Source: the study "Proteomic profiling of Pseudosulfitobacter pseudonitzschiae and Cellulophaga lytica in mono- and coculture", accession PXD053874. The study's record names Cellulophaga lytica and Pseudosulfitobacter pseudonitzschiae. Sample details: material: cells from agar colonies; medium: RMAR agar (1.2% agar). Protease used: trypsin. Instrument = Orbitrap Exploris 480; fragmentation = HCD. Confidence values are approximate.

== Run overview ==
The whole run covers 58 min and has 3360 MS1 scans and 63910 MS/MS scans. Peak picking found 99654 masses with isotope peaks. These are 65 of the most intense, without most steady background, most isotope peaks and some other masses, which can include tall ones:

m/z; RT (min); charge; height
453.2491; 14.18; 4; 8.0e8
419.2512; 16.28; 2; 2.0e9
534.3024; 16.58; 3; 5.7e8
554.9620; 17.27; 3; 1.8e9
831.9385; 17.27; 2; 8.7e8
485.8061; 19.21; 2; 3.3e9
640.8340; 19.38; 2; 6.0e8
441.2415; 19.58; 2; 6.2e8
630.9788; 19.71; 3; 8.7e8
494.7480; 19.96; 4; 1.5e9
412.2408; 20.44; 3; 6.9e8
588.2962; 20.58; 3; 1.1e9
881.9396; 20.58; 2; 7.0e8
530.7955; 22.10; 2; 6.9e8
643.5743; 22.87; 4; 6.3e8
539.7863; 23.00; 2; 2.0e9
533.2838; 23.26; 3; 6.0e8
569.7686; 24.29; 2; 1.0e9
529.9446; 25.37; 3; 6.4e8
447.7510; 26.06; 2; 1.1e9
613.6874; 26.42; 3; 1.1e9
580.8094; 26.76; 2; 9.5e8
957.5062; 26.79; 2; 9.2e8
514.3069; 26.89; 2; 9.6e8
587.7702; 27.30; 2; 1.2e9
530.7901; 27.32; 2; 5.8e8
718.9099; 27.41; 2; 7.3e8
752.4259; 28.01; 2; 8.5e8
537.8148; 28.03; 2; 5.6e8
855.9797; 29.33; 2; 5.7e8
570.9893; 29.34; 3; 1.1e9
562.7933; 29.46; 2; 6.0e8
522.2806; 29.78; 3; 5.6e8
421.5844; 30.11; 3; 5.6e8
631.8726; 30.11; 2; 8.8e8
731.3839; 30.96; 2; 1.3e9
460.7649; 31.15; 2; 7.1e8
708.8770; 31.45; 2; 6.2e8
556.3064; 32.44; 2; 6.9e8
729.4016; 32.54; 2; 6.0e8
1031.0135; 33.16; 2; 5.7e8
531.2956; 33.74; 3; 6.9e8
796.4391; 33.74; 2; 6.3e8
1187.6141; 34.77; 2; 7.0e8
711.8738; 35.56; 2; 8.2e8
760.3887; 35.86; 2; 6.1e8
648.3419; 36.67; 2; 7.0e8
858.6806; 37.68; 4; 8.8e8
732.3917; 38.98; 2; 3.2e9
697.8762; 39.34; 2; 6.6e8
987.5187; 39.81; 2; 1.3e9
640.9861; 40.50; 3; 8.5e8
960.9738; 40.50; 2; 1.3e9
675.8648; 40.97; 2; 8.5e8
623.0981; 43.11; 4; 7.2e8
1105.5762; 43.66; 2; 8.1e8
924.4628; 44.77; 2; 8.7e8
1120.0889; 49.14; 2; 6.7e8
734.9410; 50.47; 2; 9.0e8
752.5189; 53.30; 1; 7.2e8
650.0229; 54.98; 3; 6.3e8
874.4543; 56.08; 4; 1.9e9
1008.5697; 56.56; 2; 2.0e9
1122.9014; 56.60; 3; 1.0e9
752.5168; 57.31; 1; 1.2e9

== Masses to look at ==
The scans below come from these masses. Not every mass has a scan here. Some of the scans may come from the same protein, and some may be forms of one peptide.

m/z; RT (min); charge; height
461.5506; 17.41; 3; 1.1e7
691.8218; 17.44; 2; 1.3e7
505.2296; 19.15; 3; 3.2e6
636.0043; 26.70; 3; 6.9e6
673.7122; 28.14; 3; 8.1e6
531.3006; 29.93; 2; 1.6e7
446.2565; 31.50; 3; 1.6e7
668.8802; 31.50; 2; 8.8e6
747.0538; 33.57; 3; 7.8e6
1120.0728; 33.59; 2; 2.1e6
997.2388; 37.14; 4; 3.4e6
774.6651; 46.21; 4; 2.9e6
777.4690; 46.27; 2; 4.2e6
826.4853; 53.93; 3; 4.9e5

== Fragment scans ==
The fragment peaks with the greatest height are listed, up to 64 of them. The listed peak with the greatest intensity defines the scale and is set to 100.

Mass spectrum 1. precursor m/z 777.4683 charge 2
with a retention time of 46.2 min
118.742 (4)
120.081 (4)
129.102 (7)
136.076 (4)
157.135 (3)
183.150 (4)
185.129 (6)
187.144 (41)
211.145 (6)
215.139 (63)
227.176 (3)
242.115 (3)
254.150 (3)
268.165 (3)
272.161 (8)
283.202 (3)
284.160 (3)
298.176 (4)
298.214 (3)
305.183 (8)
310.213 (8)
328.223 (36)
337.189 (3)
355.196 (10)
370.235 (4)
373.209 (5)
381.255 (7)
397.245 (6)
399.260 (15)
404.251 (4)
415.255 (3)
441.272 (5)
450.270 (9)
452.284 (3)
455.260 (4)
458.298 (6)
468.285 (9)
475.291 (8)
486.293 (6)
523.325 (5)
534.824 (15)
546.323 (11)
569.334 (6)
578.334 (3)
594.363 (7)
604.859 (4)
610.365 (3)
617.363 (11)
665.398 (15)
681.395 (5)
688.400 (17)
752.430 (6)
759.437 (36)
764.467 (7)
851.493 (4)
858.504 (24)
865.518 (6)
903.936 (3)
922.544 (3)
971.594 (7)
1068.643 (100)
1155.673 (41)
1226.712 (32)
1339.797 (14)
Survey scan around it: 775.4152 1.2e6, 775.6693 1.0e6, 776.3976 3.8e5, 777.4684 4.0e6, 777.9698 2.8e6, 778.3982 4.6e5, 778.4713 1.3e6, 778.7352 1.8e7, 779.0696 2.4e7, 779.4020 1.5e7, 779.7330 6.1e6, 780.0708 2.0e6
Proposed peptides:
1. TLLASPLVAAAAAVTGK (confident, 99%)
What each peak is:
118.742 (4) "?"
120.081 (4) "?"
129.102 (7) "y1-H2O"
136.076 (4) "?"
157.135 (3) "internal-LA-CO"
183.150 (4) "internal-PL-CO"
185.129 (6) "internal-LA"
187.144 (41) "a2"
211.145 (6) "internal-PL"
215.139 (63) "b2"
227.176 (3) "internal-LL"
242.115 (3) "?"
254.150 (3) "internal-LAS-H2O"
268.165 (3) "?"
272.161 (8) "internal-LAS"
283.202 (3) "?"
284.160 (3) "?"
298.176 (4) "internal-SPL"
298.214 (3) "internal-LLA"
305.183 (8) "y3"
310.213 (8) "b3-H2O"
328.223 (36) "b3"
337.189 (3) "?"
355.196 (10) "?"
370.235 (4) "?"
373.209 (5) "?"
381.255 (7) "?"
397.245 (6) "internal-SPLV"
399.260 (15) "b4"
404.251 (4) "y4"
415.255 (3) "?"
441.272 (5) "?"
450.270 (9) "?"
452.284 (3) "internal-PLVAA"
455.260 (4) "?"
458.298 (6) "a5"
468.285 (9) "b5-H2O"
475.291 (8) "y5"
486.293 (6) "b5"
523.325 (5) "internal-PLVAAA"
534.824 (15) "y12²⁺"
546.323 (11) "y6"
569.334 (6) "y13-H2O²⁺"
578.334 (3) "?"
594.363 (7) "?"
604.859 (4) "y14-H2O²⁺"
610.365 (3) "?"
617.363 (11) "y7"
665.398 (15) "?"
681.395 (5) "?"
688.400 (17) "y8"
752.430 (6) "?"
759.437 (36) "y9"
764.467 (7) "?"
851.493 (4) "?"
858.504 (24) "y10"
865.518 (6) "?"
903.936 (3) "?"
922.544 (3) "?"
971.594 (7) "y11"
1068.643 (100) "y12"
1155.673 (41) "y13"
1226.712 (32) "y14"
1339.797 (14) "y15"

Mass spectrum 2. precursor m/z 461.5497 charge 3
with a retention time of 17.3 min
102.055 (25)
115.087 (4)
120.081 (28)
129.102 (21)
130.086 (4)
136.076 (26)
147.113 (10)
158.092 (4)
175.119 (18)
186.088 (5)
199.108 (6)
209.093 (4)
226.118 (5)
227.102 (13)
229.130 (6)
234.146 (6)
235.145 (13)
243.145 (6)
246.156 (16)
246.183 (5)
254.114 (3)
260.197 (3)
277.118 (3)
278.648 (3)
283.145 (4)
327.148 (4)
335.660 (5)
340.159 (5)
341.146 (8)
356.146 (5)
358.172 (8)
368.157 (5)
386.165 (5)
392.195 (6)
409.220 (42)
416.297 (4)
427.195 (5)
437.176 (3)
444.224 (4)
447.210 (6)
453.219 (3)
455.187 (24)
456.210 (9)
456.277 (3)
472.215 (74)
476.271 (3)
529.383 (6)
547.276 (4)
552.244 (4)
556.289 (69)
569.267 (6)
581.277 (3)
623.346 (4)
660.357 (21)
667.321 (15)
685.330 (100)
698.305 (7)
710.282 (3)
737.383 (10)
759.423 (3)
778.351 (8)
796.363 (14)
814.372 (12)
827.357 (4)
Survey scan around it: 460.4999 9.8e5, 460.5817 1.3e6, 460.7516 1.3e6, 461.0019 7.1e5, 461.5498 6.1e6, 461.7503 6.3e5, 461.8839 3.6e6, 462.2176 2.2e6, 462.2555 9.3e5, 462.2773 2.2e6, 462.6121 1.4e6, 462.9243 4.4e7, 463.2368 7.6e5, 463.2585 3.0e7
Proposed peptides:
1. NKDNPEEFYAR (confident, 98%)
What each peak is:
102.055 (25) "immonium E"
115.087 (4) "?"
120.081 (28) "immonium F"
129.102 (21) "?"
130.086 (4) "?"
136.076 (26) "immonium Y"
147.113 (10) "?"
158.092 (4) "y1-NH3"
175.119 (18) "y1"
186.088 (5) "?"
199.108 (6) "internal-PE-CO"
209.093 (4) "internal-PE-H2O"
226.118 (5) "b2-NH3"
227.102 (13) "internal-PE"
229.130 (6) "y2-NH3"
234.146 (6) "?"
235.145 (13) "?"
243.145 (6) "b2"
246.156 (16) "y2"
246.183 (5) "?"
254.114 (3) "?"
260.197 (3) "?"
277.118 (3) "internal-EF"
278.648 (3) "y4²⁺"
283.145 (4) "?"
327.148 (4) "?"
335.660 (5) "?"
340.159 (5) "b3-H2O"
341.146 (8) "b3-NH3"
356.146 (5) "internal-PEE"
358.172 (8) "b3"
368.157 (5) "?"
386.165 (5) "?"
392.195 (6) "y3-NH3"
409.220 (42) "y3"
416.297 (4) "?"
427.195 (5) "?"
437.176 (3) "?"
444.224 (4) "?"
447.210 (6) "y7-H2O²⁺"
453.219 (3) "?"
455.187 (24) "b4-NH3"
456.210 (9) "?"
456.277 (3) "?"
472.215 (74) "b4"
476.271 (3) "?"
529.383 (6) "?"
547.276 (4) "?"
552.244 (4) "b5-NH3"
556.289 (69) "y4"
569.267 (6) "b5"
581.277 (3) "?"
623.346 (4) "?"
660.357 (21) "?"
667.321 (15) "y5-H2O"
685.330 (100) "y5"
698.305 (7) "b6"
710.282 (3) "?"
737.383 (10) "?"
759.423 (3) "?"
778.351 (8) "?"
796.363 (14) "y6-H2O"
814.372 (12) "y6"
827.357 (4) "b7"

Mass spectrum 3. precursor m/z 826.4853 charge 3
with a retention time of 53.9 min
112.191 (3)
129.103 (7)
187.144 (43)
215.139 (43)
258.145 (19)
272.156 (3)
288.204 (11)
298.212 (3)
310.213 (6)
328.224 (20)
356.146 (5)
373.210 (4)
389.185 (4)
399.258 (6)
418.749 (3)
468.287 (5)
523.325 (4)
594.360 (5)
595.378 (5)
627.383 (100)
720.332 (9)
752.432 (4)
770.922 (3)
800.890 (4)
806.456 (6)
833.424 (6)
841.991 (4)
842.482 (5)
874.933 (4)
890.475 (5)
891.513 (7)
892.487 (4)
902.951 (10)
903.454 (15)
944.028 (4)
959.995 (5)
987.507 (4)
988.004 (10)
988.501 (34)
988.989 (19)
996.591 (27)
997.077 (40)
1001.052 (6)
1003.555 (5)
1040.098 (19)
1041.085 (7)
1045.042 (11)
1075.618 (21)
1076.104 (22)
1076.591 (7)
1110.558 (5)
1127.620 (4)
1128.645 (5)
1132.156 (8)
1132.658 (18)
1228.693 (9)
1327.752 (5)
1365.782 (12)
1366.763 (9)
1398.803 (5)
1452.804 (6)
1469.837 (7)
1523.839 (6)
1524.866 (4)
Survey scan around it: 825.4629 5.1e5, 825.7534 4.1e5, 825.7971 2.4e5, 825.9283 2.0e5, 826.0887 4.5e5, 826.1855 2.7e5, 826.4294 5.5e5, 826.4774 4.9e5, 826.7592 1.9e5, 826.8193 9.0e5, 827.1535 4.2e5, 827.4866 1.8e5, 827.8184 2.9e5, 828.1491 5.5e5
Compared with scan 1, the neutral mass is about 923.51 Da heavier. Shared peaks include that scan's b2, b3 and b4. Moved by the same mass, divided by the ion's charge: that scan's y3 to 1228.693 (y11 here), y4 to 1327.752 (y12 here), y5 to 1398.803 (y13 here), y6 to 1469.837 (y14 here), y12²⁺ to 996.591 (y20²⁺ here).
Proposed peptides:
1. TLLASPLVAAAAAVTGKVTDPRELL (confident, 99%)
What each peak is:
112.191 (3) "?"
129.103 (7) "?"
187.144 (43) "a2"
215.139 (43) "b2"
258.145 (19) "internal-VTG"
272.156 (3) "?"
288.204 (11) "?"
298.212 (3) "internal-LLA"
310.213 (6) "b3-H2O"
328.224 (20) "b3"
356.146 (5) "?"
373.210 (4) "?"
389.185 (4) "?"
399.258 (6) "b4"
418.749 (3) "?"
468.287 (5) "b5-H2O"
523.325 (4) "internal-PLVAAA"
594.360 (5) "?"
595.378 (5) "?"
627.383 (100) "y5"
720.332 (9) "?"
752.432 (4) "?"
770.922 (3) "?"
800.890 (4) "?"
806.456 (6) "y16²⁺"
833.424 (6) "?"
841.991 (4) "?"
842.482 (5) "?"
874.933 (4) "?"
890.475 (5) "?"
891.513 (7) "y18²⁺"
892.487 (4) "?"
902.951 (10) "?"
903.454 (15) "?"
944.028 (4) "?"
959.995 (5) "?"
987.507 (4) "?"
988.004 (10) "?"
988.501 (34) "?"
988.989 (19) "?"
996.591 (27) "y20²⁺"
997.077 (40) "?"
1001.052 (6) "?"
1003.555 (5) "?"
1040.098 (19) "y21²⁺"
1041.085 (7) "?"
1045.042 (11) "?"
1075.618 (21) "y22²⁺"
1076.104 (22) "?"
1076.591 (7) "?"
1110.558 (5) "?"
1127.620 (4) "?"
1128.645 (5) "?"
1132.156 (8) "y23²⁺"
1132.658 (18) "y23²⁺ 13C"
1228.693 (9) "y11"
1327.752 (5) "y12"
1365.782 (12) "?"
1366.763 (9) "?"
1398.803 (5) "y13"
1452.804 (6) "y14-NH3"
1469.837 (7) "y14"
1523.839 (6) "y15-NH3"
1524.866 (4) "?"

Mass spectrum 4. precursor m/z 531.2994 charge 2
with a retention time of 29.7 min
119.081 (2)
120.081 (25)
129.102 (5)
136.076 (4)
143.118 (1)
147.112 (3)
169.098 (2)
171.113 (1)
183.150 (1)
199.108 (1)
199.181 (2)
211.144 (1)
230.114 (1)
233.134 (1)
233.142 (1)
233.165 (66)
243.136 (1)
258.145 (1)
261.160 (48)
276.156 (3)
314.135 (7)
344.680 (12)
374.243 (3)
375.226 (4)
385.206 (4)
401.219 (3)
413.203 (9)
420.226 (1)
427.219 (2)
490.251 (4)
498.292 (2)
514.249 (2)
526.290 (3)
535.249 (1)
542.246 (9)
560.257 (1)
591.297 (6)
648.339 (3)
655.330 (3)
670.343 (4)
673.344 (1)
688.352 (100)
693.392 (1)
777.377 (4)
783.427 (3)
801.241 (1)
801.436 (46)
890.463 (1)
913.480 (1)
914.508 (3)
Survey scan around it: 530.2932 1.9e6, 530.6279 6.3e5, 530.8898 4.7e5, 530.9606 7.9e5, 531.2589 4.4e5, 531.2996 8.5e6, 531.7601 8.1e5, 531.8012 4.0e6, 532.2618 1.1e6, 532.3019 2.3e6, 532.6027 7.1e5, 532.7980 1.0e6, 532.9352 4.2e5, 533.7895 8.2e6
Proposed peptides:
1. FIIPTDVEK (confident, 99%)
What each peak is:
119.081 (2) "?"
120.081 (25) "immonium F"
129.102 (5) "y1-H2O"
136.076 (4) "?"
143.118 (1) "?"
147.112 (3) "y1"
169.098 (2) "?"
171.113 (1) "internal-PT-CO"
183.150 (1) "internal-IP-CO"
199.108 (1) "internal-PT"
199.181 (2) "?"
211.144 (1) "internal-IP"
230.114 (1) "?"
233.134 (1) "?"
233.142 (1) "?"
233.165 (66) "a2"
243.136 (1) "?"
258.145 (1) "y2-H2O"
261.160 (48) "b2"
276.156 (3) "y2"
314.135 (7) "internal-PTD"
344.680 (12) "y6²⁺"
374.243 (3) "b3"
375.226 (4) "y3"
385.206 (4) "?"
401.219 (3) "y7²⁺"
413.203 (9) "internal-PTDV"
420.226 (1) "?"
427.219 (2) "internal-IPTD"
490.251 (4) "y4"
498.292 (2) "?"
514.249 (2) "?"
526.290 (3) "?"
535.249 (1) "?"
542.246 (9) "internal-PTDVE"
560.257 (1) "?"
591.297 (6) "y5"
648.339 (3) "?"
655.330 (3) "?"
670.343 (4) "y6-H2O"
673.344 (1) "?"
688.352 (100) "y6"
693.392 (1) "?"
777.377 (4) "?"
783.427 (3) "y7-H2O"
801.241 (1) "?"
801.436 (46) "y7"
890.463 (1) "?"
913.480 (1) "?"
914.508 (3) "y8"

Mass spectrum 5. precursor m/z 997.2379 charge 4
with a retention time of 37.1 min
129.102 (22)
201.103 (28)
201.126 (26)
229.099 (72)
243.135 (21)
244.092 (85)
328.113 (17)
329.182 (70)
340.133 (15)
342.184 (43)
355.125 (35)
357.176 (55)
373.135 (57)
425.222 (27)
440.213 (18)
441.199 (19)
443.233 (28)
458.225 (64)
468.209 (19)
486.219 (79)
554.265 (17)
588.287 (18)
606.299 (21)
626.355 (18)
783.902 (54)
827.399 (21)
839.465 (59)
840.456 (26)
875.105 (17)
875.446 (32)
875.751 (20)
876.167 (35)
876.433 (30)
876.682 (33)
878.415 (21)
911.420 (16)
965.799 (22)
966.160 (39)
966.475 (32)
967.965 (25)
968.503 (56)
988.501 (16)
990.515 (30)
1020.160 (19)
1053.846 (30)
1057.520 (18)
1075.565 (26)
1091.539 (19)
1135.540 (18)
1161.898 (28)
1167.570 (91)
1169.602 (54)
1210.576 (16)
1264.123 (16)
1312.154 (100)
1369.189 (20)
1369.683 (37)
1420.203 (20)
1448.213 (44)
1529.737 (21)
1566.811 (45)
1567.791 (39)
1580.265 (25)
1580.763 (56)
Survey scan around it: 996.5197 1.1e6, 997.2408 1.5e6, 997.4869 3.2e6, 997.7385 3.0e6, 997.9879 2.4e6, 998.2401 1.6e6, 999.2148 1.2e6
Proposed peptides:
1. GADIEPMITYGTNPGMGMGIGKDIPTAESLEGGVSTYKK (probable, 90%)
What each peak is:
129.102 (22) "y1-H2O"
201.103 (28) "?"
201.126 (26) "?"
229.099 (72) "internal-PM"
243.135 (21) "internal-IE"
244.092 (85) "b3"
328.113 (17) "?"
329.182 (70) "a4"
340.133 (15) "?"
342.184 (43) "internal-PMI"
355.125 (35) "?"
357.176 (55) "b4"
373.135 (57) "?"
425.222 (27) "?"
440.213 (18) "?"
441.199 (19) "?"
443.233 (28) "internal-PMIT"
458.225 (64) "a5"
468.209 (19) "b5-H2O"
486.219 (79) "b5"
554.265 (17) "?"
588.287 (18) "?"
606.299 (21) "internal-PMITY"
626.355 (18) "y5"
783.902 (54) "y15²⁺"
827.399 (21) "b8"
839.465 (59) "y8"
840.456 (26) "y16²⁺"
875.105 (17) "y26³⁺"
875.446 (32) "y26³⁺ 13C"
875.751 (20) "?"
876.167 (35) "?"
876.433 (30) "?"
876.682 (33) "?"
878.415 (21) "?"
911.420 (16) "?"
965.799 (22) "y29³⁺"
966.160 (39) "?"
966.475 (32) "?"
967.965 (25) "?"
968.503 (56) "y9"
988.501 (16) "?"
990.515 (30) "y19²⁺"
1020.160 (19) "y30³⁺"
1053.846 (30) "y31³⁺"
1057.520 (18) "?"
1075.565 (26) "y21²⁺"
1091.539 (19) "y32³⁺"
1135.540 (18) "?"
1161.898 (28) "?"
1167.570 (91) "y34³⁺"
1169.602 (54) "y23²⁺"
1210.576 (16) "b24²⁺"
1264.123 (16) "?"
1312.154 (100) "y26²⁺"
1369.189 (20) "y27²⁺"
1369.683 (37) "y27²⁺ 13C"
1420.203 (20) "?"
1448.213 (44) "y29²⁺"
1529.737 (21) "y30²⁺"
1566.811 (45) "y15"
1567.791 (39) "?"
1580.265 (25) "y31²⁺"
1580.763 (56) "y31²⁺ 13C"

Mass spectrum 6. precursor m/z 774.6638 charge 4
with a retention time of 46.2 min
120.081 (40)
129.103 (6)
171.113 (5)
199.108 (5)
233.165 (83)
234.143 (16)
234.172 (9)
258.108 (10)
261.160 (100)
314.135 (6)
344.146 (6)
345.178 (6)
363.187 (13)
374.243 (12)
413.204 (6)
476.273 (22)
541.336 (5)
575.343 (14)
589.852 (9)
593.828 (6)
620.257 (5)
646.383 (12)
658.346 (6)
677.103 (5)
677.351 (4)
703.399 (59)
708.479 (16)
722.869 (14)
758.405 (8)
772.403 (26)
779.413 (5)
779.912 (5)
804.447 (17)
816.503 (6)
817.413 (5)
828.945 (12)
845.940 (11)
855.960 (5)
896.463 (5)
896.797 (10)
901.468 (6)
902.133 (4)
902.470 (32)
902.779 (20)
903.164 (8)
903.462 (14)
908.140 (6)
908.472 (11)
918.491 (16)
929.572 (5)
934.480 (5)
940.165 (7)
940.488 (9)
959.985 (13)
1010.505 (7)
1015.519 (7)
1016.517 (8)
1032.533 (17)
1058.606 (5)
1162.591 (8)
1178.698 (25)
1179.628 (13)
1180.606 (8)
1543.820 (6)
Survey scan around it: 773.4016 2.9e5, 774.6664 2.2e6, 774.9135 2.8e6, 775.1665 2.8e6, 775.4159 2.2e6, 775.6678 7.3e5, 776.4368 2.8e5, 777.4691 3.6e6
Proposed peptides:
1. FIIPTDVEKFKQIEEVFNNTGAVIESK (probable, 90%)
What each peak is:
120.081 (40) "immonium F"
129.103 (6) "y1-H2O"
171.113 (5) "internal-AV"
199.108 (5) "internal-PT"
233.165 (83) "a2"
234.143 (16) "y2"
234.172 (9) "?"
258.108 (10) "?"
261.160 (100) "b2"
314.135 (6) "internal-PTD"
344.146 (6) "internal-DVE"
345.178 (6) "y3-H2O"
363.187 (13) "y3"
374.243 (12) "b3"
413.204 (6) "internal-PTDV"
476.273 (22) "y4"
541.336 (5) "?"
575.343 (14) "y5"
589.852 (9) "?"
593.828 (6) "?"
620.257 (5) "?"
646.383 (12) "y6"
658.346 (6) "?"
677.103 (5) "?"
677.351 (4) "?"
703.399 (59) "y7"
708.479 (16) "?"
722.869 (14) "?"
758.405 (8) "?"
772.403 (26) "?"
779.413 (5) "?"
779.912 (5) "?"
804.447 (17) "y8"
816.503 (6) "?"
817.413 (5) "b21³⁺"
828.945 (12) "?"
845.940 (11) "?"
855.960 (5) "?"
896.463 (5) "?"
896.797 (10) "?"
901.468 (6) "y9-NH3"
902.133 (4) "?"
902.470 (32) "?"
902.779 (20) "?"
903.164 (8) "?"
903.462 (14) "?"
908.140 (6) "y24³⁺"
908.472 (11) "y24³⁺ 13C"
918.491 (16) "y9"
929.572 (5) "?"
934.480 (5) "?"
940.165 (7) "?"
940.488 (9) "?"
959.985 (13) "?"
1010.505 (7) "?"
1015.519 (7) "y10-NH3"
1016.517 (8) "y10-NH3 13C"
1032.533 (17) "y10"
1058.606 (5) "?"
1162.591 (8) "y11-NH3"
1178.698 (25) "?"
1179.628 (13) "?"
1180.606 (8) "?"
1543.820 (6) "?"

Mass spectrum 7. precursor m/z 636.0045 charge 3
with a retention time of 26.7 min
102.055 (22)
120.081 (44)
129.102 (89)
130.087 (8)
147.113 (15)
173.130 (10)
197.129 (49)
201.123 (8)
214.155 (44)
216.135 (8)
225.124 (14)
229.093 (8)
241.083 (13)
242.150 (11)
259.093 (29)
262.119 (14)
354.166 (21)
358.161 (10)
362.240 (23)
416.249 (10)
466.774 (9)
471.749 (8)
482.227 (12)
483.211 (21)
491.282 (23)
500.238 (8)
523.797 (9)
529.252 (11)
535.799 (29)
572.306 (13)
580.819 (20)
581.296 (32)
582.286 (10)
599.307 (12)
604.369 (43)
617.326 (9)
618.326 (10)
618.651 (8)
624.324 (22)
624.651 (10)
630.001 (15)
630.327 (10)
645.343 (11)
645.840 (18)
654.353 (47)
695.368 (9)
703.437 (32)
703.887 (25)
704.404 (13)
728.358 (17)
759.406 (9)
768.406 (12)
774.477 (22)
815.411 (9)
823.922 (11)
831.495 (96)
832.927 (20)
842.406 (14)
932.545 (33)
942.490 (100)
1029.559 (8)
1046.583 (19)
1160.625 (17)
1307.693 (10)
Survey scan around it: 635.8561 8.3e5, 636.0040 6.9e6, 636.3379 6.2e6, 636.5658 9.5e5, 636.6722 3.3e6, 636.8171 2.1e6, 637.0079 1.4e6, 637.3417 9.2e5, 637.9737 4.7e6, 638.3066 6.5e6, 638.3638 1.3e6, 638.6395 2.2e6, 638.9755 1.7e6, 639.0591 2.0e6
Proposed peptides:
1. QIEEVFNNTGAVIESKK (confident, 99%)
What each peak is:
102.055 (22) "immonium E"
120.081 (44) "immonium F"
129.102 (89) "y1-H2O"
130.087 (8) "y1-NH3"
147.113 (15) "y1"
173.130 (10) "?"
197.129 (49) "?"
201.123 (8) "?"
214.155 (44) "a2"
216.135 (8) "internal-SK"
225.124 (14) "b2-NH3"
229.093 (8) "internal-NN"
241.083 (13) "internal-EE-H2O"
242.150 (11) "b2"
259.093 (29) "internal-EE"
262.119 (14) "internal-FN"
354.166 (21) "b3-NH3"
358.161 (10) "internal-EEV"
362.240 (23) "y3"
416.249 (10) "y8²⁺"
466.774 (9) "y9²⁺"
471.749 (8) "?"
482.227 (12) "b4-H2O"
483.211 (21) "b4-NH3"
491.282 (23) "y4"
500.238 (8) "b4"
523.797 (9) "y10²⁺"
529.252 (11) "?"
535.799 (29) "?"
572.306 (13) "y11-NH3²⁺"
580.819 (20) "y11²⁺"
581.296 (32) "b5-H2O"
582.286 (10) "b5-NH3"
599.307 (12) "b5"
604.369 (43) "y5"
617.326 (9) "?"
618.326 (10) "?"
618.651 (8) "?"
624.324 (22) "?"
624.651 (10) "?"
630.001 (15) "precursor-H2O³⁺"
630.327 (10) "precursor-NH3³⁺"
645.343 (11) "y12-H2O²⁺"
645.840 (18) "y12-NH3²⁺"
654.353 (47) "y12²⁺"
695.368 (9) "y13-NH3²⁺"
703.437 (32) "y6"
703.887 (25) "y13²⁺"
704.404 (13) "?"
728.358 (17) "b6-H2O"
759.406 (9) "y14-H2O²⁺"
768.406 (12) "y14²⁺"
774.477 (22) "y7"
815.411 (9) "?"
823.922 (11) "y15-H2O²⁺"
831.495 (96) "y8"
832.927 (20) "y15²⁺"
842.406 (14) "b7-H2O"
932.545 (33) "y9"
942.490 (100) "?"
1029.559 (8) "y10-NH3"
1046.583 (19) "y10"
1160.625 (17) "y11"
1307.693 (10) "y12"

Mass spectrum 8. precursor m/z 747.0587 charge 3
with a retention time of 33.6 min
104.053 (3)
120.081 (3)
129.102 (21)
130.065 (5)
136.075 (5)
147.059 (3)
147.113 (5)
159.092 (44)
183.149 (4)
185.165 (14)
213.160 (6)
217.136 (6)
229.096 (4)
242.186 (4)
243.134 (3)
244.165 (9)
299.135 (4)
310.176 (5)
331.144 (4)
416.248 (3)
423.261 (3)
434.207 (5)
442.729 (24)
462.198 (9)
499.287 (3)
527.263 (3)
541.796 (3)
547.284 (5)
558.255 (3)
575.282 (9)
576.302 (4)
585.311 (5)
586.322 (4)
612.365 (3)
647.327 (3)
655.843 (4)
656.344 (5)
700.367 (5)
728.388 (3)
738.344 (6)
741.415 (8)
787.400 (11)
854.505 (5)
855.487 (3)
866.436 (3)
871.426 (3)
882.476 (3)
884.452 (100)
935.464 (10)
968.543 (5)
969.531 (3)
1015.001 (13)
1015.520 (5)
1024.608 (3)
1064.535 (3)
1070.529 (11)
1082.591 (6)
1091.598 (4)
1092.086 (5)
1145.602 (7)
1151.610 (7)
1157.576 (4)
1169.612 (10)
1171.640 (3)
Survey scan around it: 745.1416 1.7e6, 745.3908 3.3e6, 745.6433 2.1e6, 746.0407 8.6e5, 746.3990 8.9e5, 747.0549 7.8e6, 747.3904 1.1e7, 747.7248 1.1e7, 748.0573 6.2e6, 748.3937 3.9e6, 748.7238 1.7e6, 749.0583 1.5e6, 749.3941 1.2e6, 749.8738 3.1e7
Proposed peptides:
1. LKEQLELNNSWPSNYLYK (probable, 90%)
What each peak is:
104.053 (3) "?"
120.081 (3) "?"
129.102 (21) "y1-H2O"
130.065 (5) "?"
136.075 (5) "immonium Y"
147.059 (3) "?"
147.113 (5) "y1"
159.092 (44) "immonium W"
183.149 (4) "?"
185.165 (14) "?"
213.160 (6) "?"
217.136 (6) "?"
229.096 (4) "?"
242.186 (4) "b2"
243.134 (3) "internal-LE"
244.165 (9) "?"
299.135 (4) "internal-PSN"
310.176 (5) "y2"
331.144 (4) "?"
416.248 (3) "?"
423.261 (3) "y3"
434.207 (5) "?"
442.729 (24) "y7²⁺"
462.198 (9) "internal-PSNY"
499.287 (3) "b4"
527.263 (3) "?"
541.796 (3) "b9²⁺"
547.284 (5) "?"
558.255 (3) "?"
575.282 (9) "internal-PSNYL"
576.302 (4) "b10-H2O²⁺"
585.311 (5) "b10²⁺"
586.322 (4) "y4"
612.365 (3) "?"
647.327 (3) "?"
655.843 (4) "?"
656.344 (5) "?"
700.367 (5) "y5"
728.388 (3) "?"
738.344 (6) "internal-PSNYLY"
741.415 (8) "b6"
787.400 (11) "y6"
854.505 (5) "b7"
855.487 (3) "?"
866.436 (3) "y7-H2O"
871.426 (3) "?"
882.476 (3) "?"
884.452 (100) "y7"
935.464 (10) "?"
968.543 (5) "b8"
969.531 (3) "?"
1015.001 (13) "?"
1015.520 (5) "?"
1024.608 (3) "?"
1064.535 (3) "?"
1070.529 (11) "y8"
1082.591 (6) "b9"
1091.598 (4) "?"
1092.086 (5) "?"
1145.602 (7) "?"
1151.610 (7) "b10-H2O"
1157.576 (4) "?"
1169.612 (10) "b10"
1171.640 (3) "?"

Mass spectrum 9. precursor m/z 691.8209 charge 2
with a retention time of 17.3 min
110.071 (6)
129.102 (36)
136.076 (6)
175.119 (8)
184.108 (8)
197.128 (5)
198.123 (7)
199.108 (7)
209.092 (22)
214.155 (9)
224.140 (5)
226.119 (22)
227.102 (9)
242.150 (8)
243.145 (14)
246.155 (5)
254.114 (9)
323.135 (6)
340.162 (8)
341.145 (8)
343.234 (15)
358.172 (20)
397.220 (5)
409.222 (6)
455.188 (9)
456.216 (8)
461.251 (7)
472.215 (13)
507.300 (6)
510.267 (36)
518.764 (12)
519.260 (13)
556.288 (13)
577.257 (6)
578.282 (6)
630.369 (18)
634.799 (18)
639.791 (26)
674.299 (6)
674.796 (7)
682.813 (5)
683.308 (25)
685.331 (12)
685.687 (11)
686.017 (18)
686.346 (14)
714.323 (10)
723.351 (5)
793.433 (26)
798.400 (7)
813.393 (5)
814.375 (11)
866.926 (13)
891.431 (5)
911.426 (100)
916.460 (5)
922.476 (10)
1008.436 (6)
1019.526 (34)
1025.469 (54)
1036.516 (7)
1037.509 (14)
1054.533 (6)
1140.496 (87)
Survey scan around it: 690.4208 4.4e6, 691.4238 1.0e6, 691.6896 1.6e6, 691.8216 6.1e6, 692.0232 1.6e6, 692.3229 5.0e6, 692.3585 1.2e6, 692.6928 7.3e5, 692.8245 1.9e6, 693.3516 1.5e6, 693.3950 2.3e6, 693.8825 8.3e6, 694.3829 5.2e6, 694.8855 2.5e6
The same neutral mass as scan 2, at another charge and at about the same time. The peaks in common include scan 2's b3, b4, y1, y2, y3, y4, y5 and y6.
Proposed peptides:
1. NKDNPEEFYAR (confident, 99%)
What each peak is:
110.071 (6) "?"
129.102 (36) "?"
136.076 (6) "immonium Y"
175.119 (8) "y1"
184.108 (8) "?"
197.128 (5) "?"
198.123 (7) "?"
199.108 (7) "internal-PE-CO"
209.092 (22) "internal-PE-H2O"
214.155 (9) "?"
224.140 (5) "?"
226.119 (22) "b2-NH3"
227.102 (9) "internal-PE"
242.150 (8) "?"
243.145 (14) "b2"
246.155 (5) "y2"
254.114 (9) "?"
323.135 (6) "?"
340.162 (8) "b3-H2O"
341.145 (8) "b3-NH3"
343.234 (15) "?"
358.172 (20) "b3"
397.220 (5) "?"
409.222 (6) "y3"
455.188 (9) "b4-NH3"
456.216 (8) "y7²⁺"
461.251 (7) "?"
472.215 (13) "b4"
507.300 (6) "?"
510.267 (36) "?"
518.764 (12) "?"
519.260 (13) "?"
556.288 (13) "y4"
577.257 (6) "?"
578.282 (6) "?"
630.369 (18) "?"
634.799 (18) "y10²⁺"
639.791 (26) "?"
674.299 (6) "?"
674.796 (7) "?"
682.813 (5) "precursor-H2O²⁺"
683.308 (25) "precursor-NH3²⁺"
685.331 (12) "y5"
685.687 (11) "?"
686.017 (18) "?"
686.346 (14) "?"
714.323 (10) "?"
723.351 (5) "?"
793.433 (26) "?"
798.400 (7) "?"
813.393 (5) "?"
814.375 (11) "y6"
866.926 (13) "?"
891.431 (5) "?"
911.426 (100) "y7"
916.460 (5) "?"
922.476 (10) "?"
1008.436 (6) "y8-NH3"
1019.526 (34) "?"
1025.469 (54) "y8"
1036.516 (7) "?"
1037.509 (14) "?"
1054.533 (6) "?"
1140.496 (87) "y9"
Another precursor seems to contribute: QLVHFDKADPEYGNGVRK (3+, m/z 691.69): 242.150 b2, 630.369 y6, 793.433 y7, 922.476 y8, 1019.526 y9, 1054.533 b9

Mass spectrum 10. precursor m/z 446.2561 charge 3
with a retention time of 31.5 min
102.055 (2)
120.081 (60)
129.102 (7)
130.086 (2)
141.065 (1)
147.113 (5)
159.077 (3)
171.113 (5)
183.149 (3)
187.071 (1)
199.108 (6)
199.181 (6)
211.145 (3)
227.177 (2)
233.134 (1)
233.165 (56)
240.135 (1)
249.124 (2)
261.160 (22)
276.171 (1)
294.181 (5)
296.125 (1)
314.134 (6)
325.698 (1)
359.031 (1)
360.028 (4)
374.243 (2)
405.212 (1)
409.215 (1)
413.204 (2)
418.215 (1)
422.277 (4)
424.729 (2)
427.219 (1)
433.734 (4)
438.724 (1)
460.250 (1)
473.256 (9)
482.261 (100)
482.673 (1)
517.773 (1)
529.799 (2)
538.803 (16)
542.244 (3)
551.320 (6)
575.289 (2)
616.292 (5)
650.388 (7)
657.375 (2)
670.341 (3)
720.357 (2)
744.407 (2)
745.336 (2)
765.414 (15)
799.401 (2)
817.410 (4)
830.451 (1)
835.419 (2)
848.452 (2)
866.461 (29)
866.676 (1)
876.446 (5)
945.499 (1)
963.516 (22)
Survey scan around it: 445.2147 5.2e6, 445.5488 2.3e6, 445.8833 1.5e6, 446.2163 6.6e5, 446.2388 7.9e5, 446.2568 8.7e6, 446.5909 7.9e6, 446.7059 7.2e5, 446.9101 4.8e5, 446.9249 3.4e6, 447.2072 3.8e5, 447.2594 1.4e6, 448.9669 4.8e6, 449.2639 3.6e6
Relative to scan 4, the neutral mass is about 275.16 Da heavier. Recurring here: that scan's b2, b3 and y1. Moved by the same mass: that scan's y2 to 551.320 (y4 here), y3 to 650.388 (y5 here), y4 to 765.414 (y6 here), y5 to 866.461 (y7 here), y6 to 963.516 (y8 here).
Proposed peptides:
1. FIIPTDVEKFK (confident, 99%)
What each peak is:
102.055 (2) "immonium E"
120.081 (60) "immonium F"
129.102 (7) "y1-H2O"
130.086 (2) "y1-NH3"
141.065 (1) "?"
147.113 (5) "y1"
159.077 (3) "?"
171.113 (5) "internal-PT-CO"
183.149 (3) "internal-IP-CO"
187.071 (1) "?"
199.108 (6) "internal-PT"
199.181 (6) "internal-II-CO"
211.145 (3) "internal-IP"
227.177 (2) "internal-II"
233.134 (1) "?"
233.165 (56) "a2"
240.135 (1) "?"
249.124 (2) "?"
261.160 (22) "b2"
276.171 (1) "y2-H2O"
294.181 (5) "y2"
296.125 (1) "internal-PTD-H2O"
314.134 (6) "internal-PTD"
325.698 (1) "y5²⁺"
359.031 (1) "?"
360.028 (4) "?"
374.243 (2) "b3"
405.212 (1) "internal-EKF"
409.215 (1) "?"
413.204 (2) "internal-PTDV"
418.215 (1) "?"
422.277 (4) "y3"
424.729 (2) "y7-H2O²⁺"
427.219 (1) "internal-IPTD"
433.734 (4) "y7²⁺"
438.724 (1) "?"
460.250 (1) "?"
473.256 (9) "y8-H2O²⁺"
482.261 (100) "y8²⁺"
482.673 (1) "?"
517.773 (1) "?"
529.799 (2) "y9-H2O²⁺"
538.803 (16) "y9²⁺"
542.244 (3) "internal-PTDVE"
551.320 (6) "y4"
575.289 (2) "?"
616.292 (5) "?"
650.388 (7) "y5"
657.375 (2) "?"
670.341 (3) "internal-PTDVEK"
720.357 (2) "?"
744.407 (2) "?"
745.336 (2) "?"
765.414 (15) "y6"
799.401 (2) "?"
817.410 (4) "?"
830.451 (1) "?"
835.419 (2) "?"
848.452 (2) "y7-H2O"
866.461 (29) "y7"
866.676 (1) "?"
876.446 (5) "?"
945.499 (1) "y8-H2O"
963.516 (22) "y8"

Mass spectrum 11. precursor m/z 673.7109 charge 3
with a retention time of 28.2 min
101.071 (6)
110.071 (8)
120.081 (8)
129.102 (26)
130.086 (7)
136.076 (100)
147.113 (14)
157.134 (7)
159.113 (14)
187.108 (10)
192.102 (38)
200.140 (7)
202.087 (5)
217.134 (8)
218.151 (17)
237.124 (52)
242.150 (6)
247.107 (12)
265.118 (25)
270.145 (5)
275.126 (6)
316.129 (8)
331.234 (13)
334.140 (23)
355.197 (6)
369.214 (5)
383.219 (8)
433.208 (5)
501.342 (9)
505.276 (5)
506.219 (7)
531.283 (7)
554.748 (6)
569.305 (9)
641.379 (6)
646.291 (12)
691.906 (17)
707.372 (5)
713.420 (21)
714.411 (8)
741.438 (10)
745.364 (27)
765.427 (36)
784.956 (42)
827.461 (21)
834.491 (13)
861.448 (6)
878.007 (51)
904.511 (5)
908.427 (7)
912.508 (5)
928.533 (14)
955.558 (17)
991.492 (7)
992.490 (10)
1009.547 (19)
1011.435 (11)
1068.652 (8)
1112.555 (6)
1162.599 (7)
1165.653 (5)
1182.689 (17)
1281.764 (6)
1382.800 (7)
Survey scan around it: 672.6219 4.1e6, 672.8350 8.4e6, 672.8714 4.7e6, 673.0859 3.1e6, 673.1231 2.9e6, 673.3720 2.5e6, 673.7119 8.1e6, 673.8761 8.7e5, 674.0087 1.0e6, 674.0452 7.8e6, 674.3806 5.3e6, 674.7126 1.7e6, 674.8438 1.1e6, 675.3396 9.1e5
Proposed peptides:
1. YTSVSVTVNLKNPDAVIAK (confident, 99%)
What each peak is:
101.071 (6) "?"
110.071 (8) "?"
120.081 (8) "?"
129.102 (26) "y1-H2O"
130.086 (7) "y1-NH3"
136.076 (100) "immonium Y"
147.113 (14) "y1"
157.134 (7) "?"
159.113 (14) "internal-SV-CO"
187.108 (10) "internal-SV"
192.102 (38) "?"
200.140 (7) "y2-H2O"
202.087 (5) "?"
217.134 (8) "?"
218.151 (17) "y2"
237.124 (52) "a2"
242.150 (6) "?"
247.107 (12) "b2-H2O"
265.118 (25) "b2"
270.145 (5) "?"
275.126 (6) "?"
316.129 (8) "?"
331.234 (13) "y3"
334.140 (23) "b3-H2O"
355.197 (6) "?"
369.214 (5) "?"
383.219 (8) "?"
433.208 (5) "b4-H2O"
501.342 (9) "y5"
505.276 (5) "?"
506.219 (7) "?"
531.283 (7) "?"
554.748 (6) "?"
569.305 (9) "?"
641.379 (6) "y12²⁺"
646.291 (12) "?"
691.906 (17) "y13²⁺"
707.372 (5) "?"
713.420 (21) "y7"
714.411 (8) "?"
741.438 (10) "y14²⁺"
745.364 (27) "?"
765.427 (36) "?"
784.956 (42) "y15²⁺"
827.461 (21) "y8"
834.491 (13) "y16²⁺"
861.448 (6) "?"
878.007 (51) "y17²⁺"
904.511 (5) "?"
908.427 (7) "?"
912.508 (5) "?"
928.533 (14) "y18²⁺"
955.558 (17) "y9"
991.492 (7) "?"
992.490 (10) "?"
1009.547 (19) "?"
1011.435 (11) "?"
1068.652 (8) "y10"
1112.555 (6) "?"
1162.599 (7) "?"
1165.653 (5) "y11-NH3"
1182.689 (17) "y11"
1281.764 (6) "y12"
1382.800 (7) "y13"

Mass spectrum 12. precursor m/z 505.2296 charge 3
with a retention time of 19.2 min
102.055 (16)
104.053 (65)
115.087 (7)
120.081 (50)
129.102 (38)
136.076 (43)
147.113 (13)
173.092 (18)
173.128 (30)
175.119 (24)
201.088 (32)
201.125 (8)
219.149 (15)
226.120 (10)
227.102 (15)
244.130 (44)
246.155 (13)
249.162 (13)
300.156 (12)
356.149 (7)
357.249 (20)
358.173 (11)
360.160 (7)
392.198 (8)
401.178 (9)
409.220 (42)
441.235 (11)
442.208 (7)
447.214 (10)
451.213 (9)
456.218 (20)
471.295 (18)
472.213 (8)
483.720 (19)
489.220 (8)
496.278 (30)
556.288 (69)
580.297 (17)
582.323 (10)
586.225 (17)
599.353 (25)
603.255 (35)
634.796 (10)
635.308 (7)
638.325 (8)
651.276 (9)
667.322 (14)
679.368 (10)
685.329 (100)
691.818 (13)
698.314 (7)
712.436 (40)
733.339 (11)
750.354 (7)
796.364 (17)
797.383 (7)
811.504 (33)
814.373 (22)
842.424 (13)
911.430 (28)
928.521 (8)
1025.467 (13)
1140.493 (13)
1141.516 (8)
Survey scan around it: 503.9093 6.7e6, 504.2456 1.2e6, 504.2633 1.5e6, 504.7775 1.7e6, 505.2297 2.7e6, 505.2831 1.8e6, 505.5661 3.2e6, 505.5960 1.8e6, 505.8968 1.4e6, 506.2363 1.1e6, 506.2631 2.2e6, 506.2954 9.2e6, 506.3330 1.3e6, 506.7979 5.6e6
Against scan 2, the neutral mass is about 131.04 Da heavier. Shared peaks include scan 2's y1, y2, y3, y4, y5 and y6. Shifted by that mass: scan 2's b3 to 489.220 (b4 here), b4 to 603.255 (b5 here).
Proposed peptides:
1. MNKDNPEEFYAR (confident, 99%)
What each peak is:
102.055 (16) "immonium E"
104.053 (65) "immonium M"
115.087 (7) "?"
120.081 (50) "immonium F"
129.102 (38) "?"
136.076 (43) "immonium Y"
147.113 (13) "?"
173.092 (18) "?"
173.128 (30) "?"
175.119 (24) "y1"
201.088 (32) "?"
201.125 (8) "?"
219.149 (15) "?"
226.120 (10) "?"
227.102 (15) "internal-PE"
244.130 (44) "internal-KD"
246.155 (13) "y2"
249.162 (13) "?"
300.156 (12) "?"
356.149 (7) "?"
357.249 (20) "?"
358.173 (11) "internal-NKD"
360.160 (7) "?"
392.198 (8) "y3-NH3"
401.178 (9) "?"
409.220 (42) "y3"
441.235 (11) "?"
442.208 (7) "?"
447.214 (10) "y7-H2O²⁺"
451.213 (9) "?"
456.218 (20) "y7²⁺"
471.295 (18) "?"
472.213 (8) "internal-NKDN"
483.720 (19) "?"
489.220 (8) "b4"
496.278 (30) "?"
556.288 (69) "y4"
580.297 (17) "?"
582.323 (10) "?"
586.225 (17) "b5-NH3"
599.353 (25) "?"
603.255 (35) "b5"
634.796 (10) "y10²⁺"
635.308 (7) "?"
638.325 (8) "?"
651.276 (9) "?"
667.322 (14) "y5-H2O"
679.368 (10) "?"
685.329 (100) "y5"
691.818 (13) "y11²⁺"
698.314 (7) "?"
712.436 (40) "?"
733.339 (11) "?"
750.354 (7) "?"
796.364 (17) "y6-H2O"
797.383 (7) "?"
811.504 (33) "?"
814.373 (22) "y6"
842.424 (13) "?"
911.430 (28) "y7"
928.521 (8) "?"
1025.467 (13) "y8"
1140.493 (13) "y9"
1141.516 (8) "?"

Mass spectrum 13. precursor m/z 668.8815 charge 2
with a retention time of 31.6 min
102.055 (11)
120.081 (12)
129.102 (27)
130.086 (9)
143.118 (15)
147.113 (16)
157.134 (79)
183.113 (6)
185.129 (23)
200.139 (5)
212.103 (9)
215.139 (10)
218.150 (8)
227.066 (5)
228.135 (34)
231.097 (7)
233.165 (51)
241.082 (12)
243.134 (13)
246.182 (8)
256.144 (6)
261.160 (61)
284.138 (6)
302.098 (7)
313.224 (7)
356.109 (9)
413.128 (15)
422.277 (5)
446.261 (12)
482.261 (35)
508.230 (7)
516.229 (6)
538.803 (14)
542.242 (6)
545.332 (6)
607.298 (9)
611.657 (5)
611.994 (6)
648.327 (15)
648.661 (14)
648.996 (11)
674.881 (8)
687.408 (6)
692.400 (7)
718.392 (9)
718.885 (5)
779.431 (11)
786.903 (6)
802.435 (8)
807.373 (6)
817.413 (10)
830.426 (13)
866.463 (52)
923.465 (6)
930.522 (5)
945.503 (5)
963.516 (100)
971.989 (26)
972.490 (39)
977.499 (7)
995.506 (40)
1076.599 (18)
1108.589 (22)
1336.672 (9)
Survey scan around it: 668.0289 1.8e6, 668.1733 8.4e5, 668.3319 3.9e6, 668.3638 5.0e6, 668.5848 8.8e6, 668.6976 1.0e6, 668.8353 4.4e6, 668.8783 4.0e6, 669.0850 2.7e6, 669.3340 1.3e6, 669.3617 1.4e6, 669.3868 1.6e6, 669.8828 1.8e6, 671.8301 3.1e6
The same neutral mass as scan 10, in a different charge state and at about the same time. Shared peaks include scan 10's b2, y1, y3, y7, y8, y8²⁺ and y9²⁺.
Proposed peptides:
1. FIIPTDVEKFK (confident, 99%)
What each peak is:
102.055 (11) "immonium E"
120.081 (12) "immonium F"
129.102 (27) "y1-H2O"
130.086 (9) "y1-NH3"
143.118 (15) "?"
147.113 (16) "y1"
157.134 (79) "?"
183.113 (6) "?"
185.129 (23) "?"
200.139 (5) "?"
212.103 (9) "?"
215.139 (10) "?"
218.150 (8) "?"
227.066 (5) "?"
228.135 (34) "?"
231.097 (7) "?"
233.165 (51) "a2"
241.082 (12) "?"
243.134 (13) "?"
246.182 (8) "?"
256.144 (6) "?"
261.160 (61) "b2"
284.138 (6) "?"
302.098 (7) "?"
313.224 (7) "?"
356.109 (9) "?"
413.128 (15) "?"
422.277 (5) "y3"
446.261 (12) "?"
482.261 (35) "y8²⁺"
508.230 (7) "?"
516.229 (6) "?"
538.803 (14) "y9²⁺"
542.242 (6) "?"
545.332 (6) "?"
607.298 (9) "?"
611.657 (5) "?"
611.994 (6) "?"
648.327 (15) "?"
648.661 (14) "?"
648.996 (11) "?"
674.881 (8) "?"
687.408 (6) "?"
692.400 (7) "?"
718.392 (9) "?"
718.885 (5) "?"
779.431 (11) "?"
786.903 (6) "?"
802.435 (8) "?"
807.373 (6) "?"
817.413 (10) "?"
830.426 (13) "?"
866.463 (52) "y7"
923.465 (6) "?"
930.522 (5) "?"
945.503 (5) "y8-H2O"
963.516 (100) "y8"
971.989 (26) "?"
972.490 (39) "?"
977.499 (7) "?"
995.506 (40) "?"
1076.599 (18) "y9"
1108.589 (22) "?"
1336.672 (9) "?"
Another precursor seems to contribute: AIEEDGLPWSHVYNEKDVQEIAK (4+, m/z 668.33): 185.129 b2, 218.150 y2, 687.408 y6, 802.435 y7, 930.522 y8, 1336.672 y11

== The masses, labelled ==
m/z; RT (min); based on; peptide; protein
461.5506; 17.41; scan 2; NKDNPEEFYAR; DUF493 domain-containing protein (F0REH8)
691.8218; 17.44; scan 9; NKDNPEEFYAR; DUF493 domain-containing protein (F0REH8)
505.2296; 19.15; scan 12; MNKDNPEEFYAR; DUF493 domain-containing protein (F0REH8)
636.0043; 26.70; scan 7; QIEEVFNNTGAVIESKK; DUF493 domain-containing protein (F0REH8)
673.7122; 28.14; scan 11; YTSVSVTVNLKNPDAVIAK; DUF493 domain-containing protein (F0REH8)
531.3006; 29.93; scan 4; FIIPTDVEK; DUF493 domain-containing protein (F0REH8)
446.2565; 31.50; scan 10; FIIPTDVEKFK; DUF493 domain-containing protein (F0REH8)
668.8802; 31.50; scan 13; FIIPTDVEKFK; DUF493 domain-containing protein (F0REH8)
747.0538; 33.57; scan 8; LKEQLELNNSWPSNYLYK; DUF493 domain-containing protein (F0REH8)
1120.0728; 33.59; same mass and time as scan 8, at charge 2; LKEQLELNNSWPSNYLYK; DUF493 domain-containing protein (F0REH8)
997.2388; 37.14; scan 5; GADIEPMITYGTNPGMGMGIGKDIPTAESLEGGVSTYKK; 3-isopropylmalate dehydratase (F0RAZ9)
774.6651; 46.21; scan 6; FIIPTDVEKFKQIEEVFNNTGAVIESK; DUF493 domain-containing protein (F0REH8)
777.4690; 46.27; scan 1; TLLASPLVAAAAAVTGK; 3-isopropylmalate dehydratase (F0RAZ9)
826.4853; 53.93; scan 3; TLLASPLVAAAAAVTGKVTDPRELL; 3-isopropylmalate dehydratase (F0RAZ9)

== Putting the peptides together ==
- Scans 1, 3 and 5: 3 peptides of 3-isopropylmalate dehydratase (Celly_2759, F0RAZ9). These scans cover residues 280-318 and 439-463 of its 463 residues.
- Scans 2, 4, 6, 7, 8, 9, 10, 11, 12 and 13: 8 peptides of DUF493 domain-containing protein (Celly_3176, F0REH8). These scans cover residues 1-58 and 64-82 of its 95 residues.